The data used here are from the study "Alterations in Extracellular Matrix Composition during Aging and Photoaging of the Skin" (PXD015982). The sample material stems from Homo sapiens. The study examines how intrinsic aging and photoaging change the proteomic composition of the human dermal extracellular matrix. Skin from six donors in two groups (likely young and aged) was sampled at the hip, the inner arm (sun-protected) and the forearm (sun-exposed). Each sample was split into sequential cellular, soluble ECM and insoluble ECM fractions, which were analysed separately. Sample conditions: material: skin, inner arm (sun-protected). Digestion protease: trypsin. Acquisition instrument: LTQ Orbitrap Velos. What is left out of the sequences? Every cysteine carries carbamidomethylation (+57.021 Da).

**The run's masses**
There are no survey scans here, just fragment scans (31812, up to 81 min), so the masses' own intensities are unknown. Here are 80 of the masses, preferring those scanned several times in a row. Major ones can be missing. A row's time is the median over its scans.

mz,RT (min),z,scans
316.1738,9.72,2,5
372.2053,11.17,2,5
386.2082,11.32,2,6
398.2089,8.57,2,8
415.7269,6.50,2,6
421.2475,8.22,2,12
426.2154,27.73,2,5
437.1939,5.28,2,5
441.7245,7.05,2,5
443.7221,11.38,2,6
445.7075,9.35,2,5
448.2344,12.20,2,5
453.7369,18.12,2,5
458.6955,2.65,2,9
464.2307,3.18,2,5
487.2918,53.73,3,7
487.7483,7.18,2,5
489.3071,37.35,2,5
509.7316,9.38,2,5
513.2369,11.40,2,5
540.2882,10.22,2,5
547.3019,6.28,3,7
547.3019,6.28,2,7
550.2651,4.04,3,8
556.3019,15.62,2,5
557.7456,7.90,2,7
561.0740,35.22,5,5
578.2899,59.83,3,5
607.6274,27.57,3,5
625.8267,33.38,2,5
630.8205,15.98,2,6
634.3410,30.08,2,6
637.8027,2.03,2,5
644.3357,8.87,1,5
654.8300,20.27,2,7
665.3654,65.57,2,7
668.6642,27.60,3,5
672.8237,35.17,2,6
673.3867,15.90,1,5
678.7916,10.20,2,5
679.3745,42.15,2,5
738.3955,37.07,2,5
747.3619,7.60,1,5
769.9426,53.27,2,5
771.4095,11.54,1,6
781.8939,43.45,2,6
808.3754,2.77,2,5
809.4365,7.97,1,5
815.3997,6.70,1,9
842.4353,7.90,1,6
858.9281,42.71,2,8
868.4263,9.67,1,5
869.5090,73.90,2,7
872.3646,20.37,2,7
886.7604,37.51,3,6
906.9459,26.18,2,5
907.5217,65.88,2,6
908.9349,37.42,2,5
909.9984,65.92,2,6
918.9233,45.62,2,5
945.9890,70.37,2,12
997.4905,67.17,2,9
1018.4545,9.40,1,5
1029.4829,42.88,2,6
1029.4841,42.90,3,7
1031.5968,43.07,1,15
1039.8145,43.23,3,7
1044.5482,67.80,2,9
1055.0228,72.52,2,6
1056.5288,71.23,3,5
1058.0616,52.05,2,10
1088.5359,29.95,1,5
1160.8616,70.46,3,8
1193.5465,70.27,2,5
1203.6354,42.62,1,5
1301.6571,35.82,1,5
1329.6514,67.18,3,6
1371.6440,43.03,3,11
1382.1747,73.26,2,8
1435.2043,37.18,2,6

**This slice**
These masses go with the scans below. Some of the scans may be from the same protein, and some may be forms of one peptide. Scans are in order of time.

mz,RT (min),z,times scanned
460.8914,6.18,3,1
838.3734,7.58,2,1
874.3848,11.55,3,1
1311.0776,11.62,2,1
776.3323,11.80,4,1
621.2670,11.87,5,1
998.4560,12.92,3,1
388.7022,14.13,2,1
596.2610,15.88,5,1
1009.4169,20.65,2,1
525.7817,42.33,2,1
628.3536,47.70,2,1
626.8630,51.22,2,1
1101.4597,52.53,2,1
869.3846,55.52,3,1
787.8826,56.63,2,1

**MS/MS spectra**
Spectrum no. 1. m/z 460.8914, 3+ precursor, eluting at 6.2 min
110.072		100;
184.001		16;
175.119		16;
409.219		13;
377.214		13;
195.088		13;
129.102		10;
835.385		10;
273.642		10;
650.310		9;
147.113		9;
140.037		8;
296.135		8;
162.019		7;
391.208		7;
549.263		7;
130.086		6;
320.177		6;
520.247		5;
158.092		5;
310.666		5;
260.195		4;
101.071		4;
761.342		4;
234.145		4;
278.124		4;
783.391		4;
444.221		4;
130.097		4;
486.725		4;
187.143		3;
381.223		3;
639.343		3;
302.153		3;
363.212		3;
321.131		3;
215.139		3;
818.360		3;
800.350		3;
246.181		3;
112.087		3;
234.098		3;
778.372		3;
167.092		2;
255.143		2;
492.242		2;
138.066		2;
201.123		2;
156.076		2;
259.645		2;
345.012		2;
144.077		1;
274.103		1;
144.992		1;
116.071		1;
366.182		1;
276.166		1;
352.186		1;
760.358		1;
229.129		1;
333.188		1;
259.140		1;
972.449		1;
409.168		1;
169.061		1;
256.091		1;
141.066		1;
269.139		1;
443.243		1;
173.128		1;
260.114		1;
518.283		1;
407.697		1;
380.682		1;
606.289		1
Proposed sequence: HGTIHGQTGDTTR
Posterior probability: 0.99
Next best: none
Matched peaks:
y1: 175.119
y2: 276.166
y3: 377.214
y4: 492.242
y5: 549.263
y6: 650.310
y7: 778.372
y8: 835.385
y9: 972.449
y9²⁺: 486.725
b2: 195.088
b3: 296.135
b4: 409.219
b5²⁺: 273.642
b6²⁺: 302.153
b7²⁺: 366.182
y1-NH3: 158.092
y2-NH3: 259.140
y7-H2O: 760.358
y7-NH3: 761.342
y7-H2O²⁺: 380.682
y8-NH3: 818.360
b3-H2O: 278.124
b4-H2O: 391.208
b8-H2O²⁺: 407.697
a2: 167.092
a4: 381.223
int. TI-CO: 187.143
int. TI: 215.139
int. TGD-H2O: 256.091
int. TGD: 274.103
imm(Q): 101.071
imm(H): 110.072
imm(R-NH3): 112.087

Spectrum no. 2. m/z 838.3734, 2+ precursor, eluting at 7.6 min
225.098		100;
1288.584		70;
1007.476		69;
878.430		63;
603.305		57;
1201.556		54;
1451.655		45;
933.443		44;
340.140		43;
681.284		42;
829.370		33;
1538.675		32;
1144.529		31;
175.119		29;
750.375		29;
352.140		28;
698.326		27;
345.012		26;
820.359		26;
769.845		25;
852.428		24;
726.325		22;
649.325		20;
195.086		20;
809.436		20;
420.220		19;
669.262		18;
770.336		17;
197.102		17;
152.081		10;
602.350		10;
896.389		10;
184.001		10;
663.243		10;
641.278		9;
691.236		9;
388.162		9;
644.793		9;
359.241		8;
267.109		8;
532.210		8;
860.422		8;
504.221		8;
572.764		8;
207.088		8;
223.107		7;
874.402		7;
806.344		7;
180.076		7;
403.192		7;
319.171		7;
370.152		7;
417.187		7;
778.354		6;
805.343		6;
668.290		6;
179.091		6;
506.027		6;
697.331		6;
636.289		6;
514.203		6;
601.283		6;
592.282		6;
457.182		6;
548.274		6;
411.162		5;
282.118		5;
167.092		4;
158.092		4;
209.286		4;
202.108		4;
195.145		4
Proposed sequence: HSYSGHEQTTQTGSR
Posterior probability: 0.99
Next best: none
Matched peaks:
y1: 175.119
y3: 319.171
y4: 420.220
y5: 548.274
y6: 649.325
y7: 750.375
y8: 878.430
y9: 1007.476
y10: 1144.529
y10²⁺: 572.764
y11: 1201.556
y11²⁺: 601.283
y12: 1288.584
y12²⁺: 644.793
y13: 1451.655
y13²⁺: 726.325
y14: 1538.675
y14²⁺: 769.845
b2: 225.098
b3: 388.162
b5: 532.210
b6: 669.262
y1-NH3: 158.092
y4-NH3: 403.192
y8-H2O: 860.422
y11-H2O²⁺: 592.282
y12-NH3²⁺: 636.289
b2-H2O: 207.088
b3-H2O: 370.152
b4-H2O: 457.182
b5-H2O: 514.203
a2: 197.102
a5: 504.221
a6: 641.278
parent-H2O²⁺: 829.370
int. GH-CO: 167.092
int. GH: 195.086
int. HE: 267.109
int. SGH: 282.118
int. SGHE: 411.162

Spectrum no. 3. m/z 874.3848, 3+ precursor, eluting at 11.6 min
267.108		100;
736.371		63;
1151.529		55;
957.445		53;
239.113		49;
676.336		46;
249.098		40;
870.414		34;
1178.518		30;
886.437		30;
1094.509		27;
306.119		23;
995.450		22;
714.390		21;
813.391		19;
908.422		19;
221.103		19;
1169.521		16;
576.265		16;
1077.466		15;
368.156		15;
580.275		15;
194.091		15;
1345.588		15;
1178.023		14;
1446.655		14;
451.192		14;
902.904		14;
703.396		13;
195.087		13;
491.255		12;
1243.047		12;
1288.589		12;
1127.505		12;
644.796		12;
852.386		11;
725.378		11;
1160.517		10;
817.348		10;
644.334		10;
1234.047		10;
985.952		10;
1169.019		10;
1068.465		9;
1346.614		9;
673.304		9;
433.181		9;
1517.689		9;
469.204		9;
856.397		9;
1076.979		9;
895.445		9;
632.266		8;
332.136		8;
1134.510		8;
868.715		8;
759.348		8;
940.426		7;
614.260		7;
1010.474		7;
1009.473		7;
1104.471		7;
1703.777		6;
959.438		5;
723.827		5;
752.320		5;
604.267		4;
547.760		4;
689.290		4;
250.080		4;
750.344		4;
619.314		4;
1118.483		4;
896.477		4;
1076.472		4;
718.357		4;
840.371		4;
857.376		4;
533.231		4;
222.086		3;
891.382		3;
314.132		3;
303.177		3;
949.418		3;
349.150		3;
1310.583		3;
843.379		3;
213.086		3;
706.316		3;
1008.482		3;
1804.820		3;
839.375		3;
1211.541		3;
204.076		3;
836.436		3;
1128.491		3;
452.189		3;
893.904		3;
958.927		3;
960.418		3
Proposed sequence: HETTYGQTGEATGHGHSGHGQSTQR
Posterior probability: 0.98
Next best: none
Matched peaks:
y2: 303.177
y4: 491.255
y5: 619.314
y6: 676.336
y7: 813.391
y8: 870.414
y9: 957.445
y10: 1094.509
y10²⁺: 547.760
y11: 1151.529
y11²⁺: 576.265
y12: 1288.589
y12²⁺: 644.796
y13: 1345.588
y13²⁺: 673.304
y14: 1446.655
y14²⁺: 723.827
y15: 1517.689
y15²⁺: 759.348
y17: 1703.777
y17²⁺: 852.386
y18: 1804.820
y18²⁺: 902.904
y20²⁺: 995.450
y21²⁺: 1076.979
y22²⁺: 1127.505
y23²⁺: 1178.023
b2: 267.108
b3: 368.156
b4: 469.204
b5: 632.266
b6: 689.290
b7: 817.348
b10: 1104.471
y9-NH3: 940.426
y10-NH3: 1077.466
y11-NH3: 1134.510
y15-H2O²⁺: 750.344
y17-H2O²⁺: 843.379
y18-H2O²⁺: 893.904
y21-NH3²⁺: 1068.465
y22-H2O²⁺: 1118.483
y23-H2O²⁺: 1169.019
y23-NH3²⁺: 1169.521
y24-NH3²⁺: 1234.047
b2-H2O: 249.098
b4-H2O: 451.192
b5-H2O: 614.260
a2: 239.113
a5: 604.267
parent-NH3³⁺: 868.715
int. GH: 195.087
int. YGQ: 349.150
y23²⁺ 13C: 1178.518

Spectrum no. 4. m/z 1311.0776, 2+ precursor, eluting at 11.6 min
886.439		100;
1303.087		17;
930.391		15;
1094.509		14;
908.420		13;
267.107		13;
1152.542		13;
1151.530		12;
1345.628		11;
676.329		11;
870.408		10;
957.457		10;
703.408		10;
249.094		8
The same neutral mass as scan 3, in a different charge state and at about the same time. Shared peaks include scan 3's b2, y6, y8, y9, y10 and y11.
Proposed sequence: HETTYGQTGEATGHGHSGHGQSTQR
Posterior probability: 0.90
Next best: none
Matched peaks:
y6: 676.329
y8: 870.408
y9: 957.457
y10: 1094.509
y11: 1151.530
y13: 1345.628
b2: 267.107
b2-H2O: 249.094
y11 13C: 1152.542

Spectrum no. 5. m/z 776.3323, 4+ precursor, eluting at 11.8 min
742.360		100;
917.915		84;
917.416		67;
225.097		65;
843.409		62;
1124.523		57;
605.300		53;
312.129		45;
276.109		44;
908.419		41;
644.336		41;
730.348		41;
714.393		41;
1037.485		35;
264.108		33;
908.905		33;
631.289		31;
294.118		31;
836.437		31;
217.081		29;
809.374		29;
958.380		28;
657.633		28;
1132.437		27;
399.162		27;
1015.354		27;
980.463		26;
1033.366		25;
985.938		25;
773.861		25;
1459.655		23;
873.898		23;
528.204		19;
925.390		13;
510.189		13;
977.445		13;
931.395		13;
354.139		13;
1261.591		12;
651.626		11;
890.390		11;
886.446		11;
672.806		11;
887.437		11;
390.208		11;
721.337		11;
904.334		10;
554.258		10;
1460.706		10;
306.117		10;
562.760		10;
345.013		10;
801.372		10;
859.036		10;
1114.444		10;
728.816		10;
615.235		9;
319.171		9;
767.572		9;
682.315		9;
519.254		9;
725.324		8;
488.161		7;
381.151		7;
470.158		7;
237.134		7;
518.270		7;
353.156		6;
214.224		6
Proposed sequence: SSHSESSDSEVHSEASPTHSGHTHSQAGSR
Posterior probability: 0.99
Next best: none
Matched peaks:
y3: 319.171
y4: 390.208
y5: 518.270
y6: 605.300
y7: 742.360
y8: 843.409
y9: 980.463
y10: 1037.485
y10²⁺: 519.254
y11: 1124.523
y11²⁺: 562.760
y12: 1261.591
y12²⁺: 631.289
y14: 1459.655
y14²⁺: 730.348
y15²⁺: 773.861
y16²⁺: 809.374
y17²⁺: 873.898
y18²⁺: 917.416
y19²⁺: 985.938
y19³⁺: 657.633
y25³⁺: 859.036
b3: 312.129
b4: 399.162
b5: 528.204
b6: 615.235
b9: 904.334
b10: 1033.366
b11: 1132.437
y7-NH3: 725.324
y11-NH3²⁺: 554.258
y13-H2O²⁺: 672.806
y14-H2O²⁺: 721.337
y18-H2O²⁺: 908.419
y18-NH3²⁺: 908.905
y19-NH3²⁺: 977.445
b3-H2O: 294.118
b4-H2O: 381.151
b5-H2O: 510.189
b10-H2O: 1015.354
b11-H2O: 1114.444
int. SE: 217.081
int. SH: 225.097
int. VH: 237.134
int. HSQ: 353.156
int. HSE: 354.139
y18²⁺ 13C: 917.915

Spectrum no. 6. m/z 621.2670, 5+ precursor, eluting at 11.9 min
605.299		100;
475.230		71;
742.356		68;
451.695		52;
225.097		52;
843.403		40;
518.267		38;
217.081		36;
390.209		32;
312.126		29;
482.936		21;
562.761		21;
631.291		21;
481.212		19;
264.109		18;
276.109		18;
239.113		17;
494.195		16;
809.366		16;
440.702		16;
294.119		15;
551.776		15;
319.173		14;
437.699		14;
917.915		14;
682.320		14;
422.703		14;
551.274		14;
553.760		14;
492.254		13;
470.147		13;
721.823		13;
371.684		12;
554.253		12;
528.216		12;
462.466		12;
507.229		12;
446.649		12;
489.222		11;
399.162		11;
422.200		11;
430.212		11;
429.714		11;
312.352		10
The same neutral mass as scan 5, in a different charge state and at about the same time. The peaks in common include scan 5's y4, y5, y6, y7, y8, y11²⁺, y12²⁺ and y16²⁺.
Proposed sequence: SSHSESSDSEVHSEASPTHSGHTHSQAGSR
Posterior probability: 0.90
Next best: none
Matched peaks:
y3: 319.173
y4: 390.209
y5: 518.267
y6: 605.299
y7: 742.356
y7²⁺: 371.684
y8: 843.403
y11²⁺: 562.761
y12²⁺: 631.291
y16²⁺: 809.366
b3: 312.126
b4: 399.162
y11-H2O²⁺: 553.760
y11-NH3²⁺: 554.253
y14-NH3²⁺: 721.823
b3-H2O: 294.119
int. SE: 217.081
int. SH: 225.097
int. TH: 239.113

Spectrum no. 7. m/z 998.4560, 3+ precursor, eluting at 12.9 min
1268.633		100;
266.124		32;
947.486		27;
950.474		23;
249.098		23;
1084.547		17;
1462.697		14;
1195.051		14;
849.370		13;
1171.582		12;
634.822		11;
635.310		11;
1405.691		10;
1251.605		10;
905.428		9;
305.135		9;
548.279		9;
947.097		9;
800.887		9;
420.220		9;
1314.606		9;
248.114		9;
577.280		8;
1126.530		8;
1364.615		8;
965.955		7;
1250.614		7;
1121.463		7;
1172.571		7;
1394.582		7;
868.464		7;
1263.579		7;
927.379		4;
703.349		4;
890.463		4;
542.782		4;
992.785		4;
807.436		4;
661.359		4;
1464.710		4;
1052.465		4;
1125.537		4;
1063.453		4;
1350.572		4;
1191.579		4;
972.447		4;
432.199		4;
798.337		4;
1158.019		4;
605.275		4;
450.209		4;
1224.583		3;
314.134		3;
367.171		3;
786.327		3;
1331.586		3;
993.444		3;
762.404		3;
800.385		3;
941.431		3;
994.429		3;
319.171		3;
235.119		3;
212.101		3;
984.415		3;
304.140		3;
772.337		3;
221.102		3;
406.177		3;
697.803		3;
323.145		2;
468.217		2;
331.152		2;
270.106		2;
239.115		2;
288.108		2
Proposed sequence: HQTTHGQTGDTTEHGHPSHGQTIQTGSR
Posterior probability: 0.99
Next best: none
Matched peaks:
y3: 319.171
y4: 420.220
y5: 548.279
y6: 661.359
y7: 762.404
y8: 890.463
y9: 947.486
y10: 1084.547
y10²⁺: 542.782
y11: 1171.582
y12: 1268.633
y12²⁺: 634.822
y13: 1405.691
y13²⁺: 703.349
y14: 1462.697
y15²⁺: 800.385
y18²⁺: 965.955
y23²⁺: 1195.051
y24²⁺: 1263.579
y26²⁺: 1364.615
b2: 266.124
b3: 367.171
b4: 468.217
b5: 605.275
b10: 1063.453
b13: 1394.582
b13²⁺: 697.803
b20²⁺: 1052.465
y11-H2O²⁺: 577.280
y12-H2O: 1250.614
y12-NH3: 1251.605
b2-H2O: 248.114
b2-NH3: 249.098
b4-H2O: 450.209
b6-NH3²⁺: 323.145
b7-H2O: 772.337
b15-NH3²⁺: 786.327
b22-H2O²⁺: 1158.019
parent-NH3³⁺: 992.785
int. TH-H2O: 221.102
int. HP: 235.119
int. TH: 239.115

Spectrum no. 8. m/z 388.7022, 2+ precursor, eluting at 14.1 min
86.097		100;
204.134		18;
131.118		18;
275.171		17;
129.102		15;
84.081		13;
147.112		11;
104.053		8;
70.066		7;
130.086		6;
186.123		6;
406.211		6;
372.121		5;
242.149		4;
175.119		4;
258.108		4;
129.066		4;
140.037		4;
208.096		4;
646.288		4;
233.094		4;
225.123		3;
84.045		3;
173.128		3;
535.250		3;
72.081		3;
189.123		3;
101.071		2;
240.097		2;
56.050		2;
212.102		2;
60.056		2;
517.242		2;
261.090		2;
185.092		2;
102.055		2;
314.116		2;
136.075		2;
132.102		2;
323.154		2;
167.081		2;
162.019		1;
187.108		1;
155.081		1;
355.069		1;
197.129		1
Proposed sequence: LQEMAGK
Posterior probability: 0.99
Next best: none
Matched peaks:
y1: 147.112
y2: 204.134
y3: 275.171
y4: 406.211
y5: 535.250
b2: 242.149
y1-H2O: 129.102
y1-NH3: 130.086
y2-H2O: 186.123
y2-NH3: 187.108
y5-H2O: 517.242
y6-NH3: 646.288
y6-H2O²⁺: 323.154
b2-NH3: 225.123
int. AG: 129.066
int. EM-CO: 233.094
int. QE-H2O: 240.097
int. QE: 258.108
int. EM: 261.090
imm(E-H2O): 84.045
imm(K-NH3): 84.081
imm(L/I): 86.097
imm(Q): 101.071
imm(E): 102.055
imm(M): 104.053

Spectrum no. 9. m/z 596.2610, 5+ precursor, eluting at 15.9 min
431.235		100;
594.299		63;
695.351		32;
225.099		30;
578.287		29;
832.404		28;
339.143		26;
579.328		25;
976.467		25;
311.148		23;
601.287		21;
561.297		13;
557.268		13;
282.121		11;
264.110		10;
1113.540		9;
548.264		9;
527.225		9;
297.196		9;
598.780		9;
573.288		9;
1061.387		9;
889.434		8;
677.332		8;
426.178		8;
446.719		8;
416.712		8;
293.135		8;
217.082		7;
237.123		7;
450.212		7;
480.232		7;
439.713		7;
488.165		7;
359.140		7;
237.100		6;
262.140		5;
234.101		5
Proposed sequence: GSGHSESSDSEVHSGVSHTHSGHTYGQAR
Posterior probability: 0.90
Next best: none
Matched peaks:
y4: 431.235
y5: 594.299
y6: 695.351
y7: 832.404
y7²⁺: 416.712
y8: 889.434
y9: 976.467
y10: 1113.540
y10²⁺: 557.268
y13³⁺: 480.232
b4: 339.143
b5: 426.178
y6-H2O: 677.332
y10-H2O²⁺: 548.264
y11-H2O²⁺: 598.780
a4: 311.148
int. SE: 217.082
int. HS: 225.099
int. SGH-H2O: 264.110
int. SGH: 282.121

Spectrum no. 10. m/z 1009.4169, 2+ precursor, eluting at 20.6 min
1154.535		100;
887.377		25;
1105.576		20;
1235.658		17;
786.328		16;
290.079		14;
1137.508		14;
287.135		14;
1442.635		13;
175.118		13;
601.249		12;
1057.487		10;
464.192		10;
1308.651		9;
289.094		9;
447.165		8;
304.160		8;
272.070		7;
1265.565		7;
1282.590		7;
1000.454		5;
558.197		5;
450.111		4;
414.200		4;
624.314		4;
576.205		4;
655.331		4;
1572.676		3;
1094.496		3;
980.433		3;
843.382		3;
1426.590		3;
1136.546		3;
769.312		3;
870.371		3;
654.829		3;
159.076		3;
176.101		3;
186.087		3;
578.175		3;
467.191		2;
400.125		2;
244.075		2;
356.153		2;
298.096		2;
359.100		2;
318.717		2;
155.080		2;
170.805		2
Proposed sequence: TGQCECQPGITGQHCER
Posterior probability: 0.99
Next best: none
Matched peaks:
y1: 175.118
y2: 304.160
y3: 464.192
y4: 601.249
y6: 786.328
y7: 887.377
y8: 1000.454
y9: 1057.487
y10: 1154.535
y11: 1282.590
y12: 1442.635
b2: 159.076
b3: 287.135
b4: 447.165
b5: 576.205
y6-NH3: 769.312
y10-NH3: 1137.508
y11-NH3: 1265.565
b5-H2O: 558.197
int. PG: 155.080
int. GQ: 186.087
int. CE-H2O: 272.070
int. QC: 289.094
int. CE: 290.079
int. HC: 298.096
int. CEC: 450.111

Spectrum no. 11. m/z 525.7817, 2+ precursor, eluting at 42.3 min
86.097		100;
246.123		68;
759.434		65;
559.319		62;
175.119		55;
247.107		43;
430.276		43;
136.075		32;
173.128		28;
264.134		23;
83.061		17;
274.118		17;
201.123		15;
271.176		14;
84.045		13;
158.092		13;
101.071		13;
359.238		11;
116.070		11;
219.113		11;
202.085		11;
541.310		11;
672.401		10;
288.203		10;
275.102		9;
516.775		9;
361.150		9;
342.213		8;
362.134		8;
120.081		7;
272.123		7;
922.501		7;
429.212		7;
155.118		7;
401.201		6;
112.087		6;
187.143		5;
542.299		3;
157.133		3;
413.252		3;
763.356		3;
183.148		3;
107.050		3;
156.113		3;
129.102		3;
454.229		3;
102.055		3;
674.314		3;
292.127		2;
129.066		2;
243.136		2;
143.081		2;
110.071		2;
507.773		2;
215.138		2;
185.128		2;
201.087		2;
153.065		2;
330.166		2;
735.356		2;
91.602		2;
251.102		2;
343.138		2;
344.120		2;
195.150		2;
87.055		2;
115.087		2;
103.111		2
Proposed sequence: QYSIEAALR
Posterior probability: 0.99
Next best: none
Matched peaks:
y1: 175.119
y2: 288.203
y3: 359.238
y4: 430.276
y5: 559.319
y6: 672.401
y7: 759.434
y8: 922.501
b2: 292.127
b7: 763.356
y1-NH3: 158.092
y2-NH3: 271.176
y3-NH3: 342.213
y4-NH3: 413.252
y5-H2O: 541.310
y5-NH3: 542.299
b2-H2O: 274.118
b2-NH3: 275.102
b3-H2O: 361.150
b3-NH3: 362.134
b6-H2O: 674.314
a1: 101.071
a2: 264.134
parent-H2O²⁺: 516.775
int. AA-CO: 115.087
int. AA: 143.081
int. AL-CO: 157.133
int. SI-CO: 173.128
int. AL: 185.128
int. EA: 201.087
int. SI: 201.123
int. YS: 251.102
int. EAA: 272.123
int. SIE: 330.166
int. SIEA: 401.201
imm(E-H2O): 84.045
imm(L/I): 86.097
imm(E): 102.055
imm(R-NH3): 112.087
imm(Y): 136.075

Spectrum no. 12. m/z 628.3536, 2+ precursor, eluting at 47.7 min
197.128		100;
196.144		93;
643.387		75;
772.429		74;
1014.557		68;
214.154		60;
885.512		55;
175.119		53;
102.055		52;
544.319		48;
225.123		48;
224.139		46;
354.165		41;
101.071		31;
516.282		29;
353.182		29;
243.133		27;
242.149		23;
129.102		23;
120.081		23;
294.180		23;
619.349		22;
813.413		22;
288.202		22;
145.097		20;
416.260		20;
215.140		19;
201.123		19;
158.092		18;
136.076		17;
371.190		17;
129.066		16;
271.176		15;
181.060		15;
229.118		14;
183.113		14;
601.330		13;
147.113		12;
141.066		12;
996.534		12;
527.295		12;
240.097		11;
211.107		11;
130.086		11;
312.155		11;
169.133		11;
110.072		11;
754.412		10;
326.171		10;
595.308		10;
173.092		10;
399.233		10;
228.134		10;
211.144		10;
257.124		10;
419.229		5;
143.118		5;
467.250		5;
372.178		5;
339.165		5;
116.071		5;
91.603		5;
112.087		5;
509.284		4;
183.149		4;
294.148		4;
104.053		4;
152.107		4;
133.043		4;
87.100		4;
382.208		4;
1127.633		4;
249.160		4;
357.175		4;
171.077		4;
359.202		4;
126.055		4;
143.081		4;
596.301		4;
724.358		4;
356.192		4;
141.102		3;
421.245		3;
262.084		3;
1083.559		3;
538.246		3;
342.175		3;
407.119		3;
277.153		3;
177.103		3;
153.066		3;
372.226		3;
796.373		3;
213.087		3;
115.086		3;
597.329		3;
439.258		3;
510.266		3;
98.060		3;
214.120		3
Proposed sequence: QLELEVQQLR
Posterior probability: 0.99
Next best: none
Matched peaks:
y1: 175.119
y2: 288.202
y3: 416.260
y4: 544.319
y5: 643.387
y6: 772.429
y7: 885.512
y8: 1014.557
y9: 1127.633
b2: 242.149
b3: 371.190
y1-NH3: 158.092
y2-NH3: 271.176
y3-NH3: 399.233
y4-NH3: 527.295
y6-H2O: 754.412
b2-H2O: 224.139
b2-NH3: 225.123
b3-H2O: 353.182
b3-NH3: 354.165
b4-NH3: 467.250
b5-H2O: 595.308
a1: 101.071
a2: 214.154
parent-H2O²⁺: 619.349
int. EV-CO: 201.123
int. EV-H2O: 211.107
int. LE-CO: 215.140
int. VQ: 228.134
int. EV: 229.118
int. LE: 243.133
int. QQ: 257.124
int. EVQ-H2O: 339.165
int. VQQ: 356.192
int. EVQ: 357.175
int. ELE: 372.178
imm(E): 102.055
imm(R-NH3): 112.087

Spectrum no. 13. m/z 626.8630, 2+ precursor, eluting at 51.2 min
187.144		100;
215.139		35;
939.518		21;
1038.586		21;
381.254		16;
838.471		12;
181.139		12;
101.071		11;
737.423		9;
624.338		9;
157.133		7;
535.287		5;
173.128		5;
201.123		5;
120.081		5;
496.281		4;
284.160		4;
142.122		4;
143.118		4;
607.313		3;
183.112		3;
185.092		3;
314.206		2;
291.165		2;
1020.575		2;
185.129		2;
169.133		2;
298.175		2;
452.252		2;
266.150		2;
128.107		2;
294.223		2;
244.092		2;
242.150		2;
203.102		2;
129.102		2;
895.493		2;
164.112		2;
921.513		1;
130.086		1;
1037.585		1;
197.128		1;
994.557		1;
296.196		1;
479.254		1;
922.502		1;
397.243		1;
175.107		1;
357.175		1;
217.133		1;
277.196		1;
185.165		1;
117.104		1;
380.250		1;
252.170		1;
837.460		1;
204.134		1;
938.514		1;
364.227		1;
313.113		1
Proposed sequence: TIVTTLQDSIR[Label:13C(6)]
Posterior probability: 0.99
Next best: none
Matched peaks:
y1: 181.139
y2: 294.223
y3: 381.254
y4: 496.281
y5: 624.338
y6: 737.423
y7: 838.471
y8: 939.518
y9: 1038.586
b2: 215.139
b3: 314.206
y1-NH3: 164.112
y2-NH3: 277.196
y3-NH3: 364.227
y4-NH3: 479.254
y5-NH3: 607.313
y8-H2O: 921.513
y9-H2O: 1020.575
b2-H2O: 197.128
b3-H2O: 296.196
b4-H2O: 397.243
a2: 187.144
int. VT-CO: 173.128
int. TT-CO: 175.107
int. VT-H2O: 183.112
int. TT-H2O: 185.092
int. VT: 201.123
int. TT: 203.102
int. LQ: 242.150
int. QD: 244.092
int. LQD: 357.175
imm(Q): 101.071

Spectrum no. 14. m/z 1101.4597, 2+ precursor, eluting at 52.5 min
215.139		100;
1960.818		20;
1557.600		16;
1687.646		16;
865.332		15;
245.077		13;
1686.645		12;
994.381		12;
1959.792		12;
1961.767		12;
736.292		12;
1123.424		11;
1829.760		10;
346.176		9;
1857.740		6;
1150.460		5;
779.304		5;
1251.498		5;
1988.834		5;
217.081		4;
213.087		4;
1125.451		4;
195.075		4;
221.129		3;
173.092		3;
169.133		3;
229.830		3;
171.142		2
Proposed sequence: ATFDEEEGRDEYDEVAMPV
Posterior probability: 0.90
Next best: none
Matched peaks:
y2: 215.139
y3: 346.176
b2: 173.092
b10: 1150.460
b13: 1557.600
b13²⁺: 779.304
b14: 1686.645
b17²⁺: 994.381
int. DE-CO: 217.081
int. DE: 245.077
b14 13C: 1687.646

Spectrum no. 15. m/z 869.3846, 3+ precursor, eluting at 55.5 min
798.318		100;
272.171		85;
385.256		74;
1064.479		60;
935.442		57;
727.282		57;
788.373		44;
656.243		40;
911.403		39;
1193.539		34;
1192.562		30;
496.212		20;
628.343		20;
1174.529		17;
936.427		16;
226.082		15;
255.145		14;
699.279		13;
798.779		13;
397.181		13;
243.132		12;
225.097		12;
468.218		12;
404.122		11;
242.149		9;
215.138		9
Proposed sequence: ASEHACAALQNNFQEFCQDLPR
Posterior probability: 0.99
Next best: none
Matched peaks:
y2: 272.171
y3: 385.256
y5: 628.343
y6: 788.373
y7: 935.442
y7²⁺: 468.218
y8: 1064.479
b5: 496.212
b6: 656.243
b7: 727.282
b8: 798.318
b9: 911.403
y2-NH3: 255.145
y9-H2O: 1174.529
int. LQ: 242.149
int. CQD: 404.122

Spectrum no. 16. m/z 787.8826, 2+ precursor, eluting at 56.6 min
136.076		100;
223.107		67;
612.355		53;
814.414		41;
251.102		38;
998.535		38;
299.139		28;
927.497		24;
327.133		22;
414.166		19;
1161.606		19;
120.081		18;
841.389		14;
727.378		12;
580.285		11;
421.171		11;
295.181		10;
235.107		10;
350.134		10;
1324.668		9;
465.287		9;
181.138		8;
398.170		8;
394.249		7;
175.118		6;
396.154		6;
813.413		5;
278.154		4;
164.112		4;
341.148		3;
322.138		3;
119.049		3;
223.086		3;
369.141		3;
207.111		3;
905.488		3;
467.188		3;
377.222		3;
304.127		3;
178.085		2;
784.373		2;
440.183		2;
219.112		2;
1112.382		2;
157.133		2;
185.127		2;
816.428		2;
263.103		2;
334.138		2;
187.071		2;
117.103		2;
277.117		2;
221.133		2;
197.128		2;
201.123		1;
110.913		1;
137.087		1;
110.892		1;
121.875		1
Proposed sequence: SYYYAISDFAVGGR[Label:13C(6)]
Posterior probability: 0.99
Next best: none
Matched peaks:
y1: 181.138
y3: 295.181
y4: 394.249
y5: 465.287
y6: 612.355
y7: 727.378
y8: 814.414
y9: 927.497
y10: 998.535
y11: 1161.606
y12: 1324.668
b2: 251.102
b3: 414.166
y1-NH3: 164.112
y2-NH3: 221.133
y3-NH3: 278.154
y4-NH3: 377.222
b3-H2O: 396.154
a2: 223.107
int. AI-CO: 157.133
int. AI: 185.127
int. IS: 201.123
int. YA-CO: 207.111
int. FA: 219.112
int. YA: 235.107
int. DF: 263.103
int. YY-CO: 299.139
int. YY: 327.133
int. DFA: 334.138
int. SDF: 350.134
int. YYA: 398.170
int. SDFA: 421.171
imm(F): 120.081
imm(Y): 136.076

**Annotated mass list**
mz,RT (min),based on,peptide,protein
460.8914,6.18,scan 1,HGTIHGQTGDTTR,FLG2
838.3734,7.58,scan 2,HSYSGHEQTTQTGSR,FLG2
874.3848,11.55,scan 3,HETTYGQTGEATGHGHSGHGQSTQR,FLG2
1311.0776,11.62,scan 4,HETTYGQTGEATGHGHSGHGQSTQR,FLG2
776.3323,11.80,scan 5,SSHSESSDSEVHSEASPTHSGHTHSQAGSR,FLG2
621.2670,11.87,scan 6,SSHSESSDSEVHSEASPTHSGHTHSQAGSR,FLG2
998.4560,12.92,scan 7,HQTTHGQTGDTTEHGHPSHGQTIQTGSR,FLG2
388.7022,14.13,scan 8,LQEMAGK,EVPL
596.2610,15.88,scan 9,GSGHSESSDSEVHSGVSHTHSGHTYGQAR,FLG2
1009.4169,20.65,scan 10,TGQCECQPGITGQHCER,LAMC1
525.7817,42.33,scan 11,QYSIEAALR,EVPL
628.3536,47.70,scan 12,QLELEVQQLR,EVPL
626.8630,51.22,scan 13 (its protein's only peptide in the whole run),TIVTTLQDSIR[Label:13C(6)],THBS1 (rests on one peptide)
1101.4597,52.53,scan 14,ATFDEEEGRDEYDEVAMPV,SLC4A1
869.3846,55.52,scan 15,ASEHACAALQNNFQEFCQDLPR,EVPL
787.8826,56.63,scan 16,SYYYAISDFAVGGR[Label:13C(6)],LAMC1

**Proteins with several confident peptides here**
- Scans 1, 2, 3, 4, 5, 6, 7 and 9: 6 peptides of Filaggrin-2 (FLG2, Q5D862). These scans cover residues 1388-1412, 1553-1567, 1767-1779, 1919-1946, 2102-2130 and 2178-2207 of its 2391 residues.
- Scans 8, 11, 12 and 15: 4 peptides of Envoplakin (EVPL, Q92817). These scans cover residues 698-719, 1217-1223, 1404-1413 and 1746-1754 of its 2033 residues.
- Scans 10 and 16: 2 peptides of Laminin subunit gamma-1 (LAMC1, P11047). These scans cover residues 272-285 and 951-967 of its 1609 residues.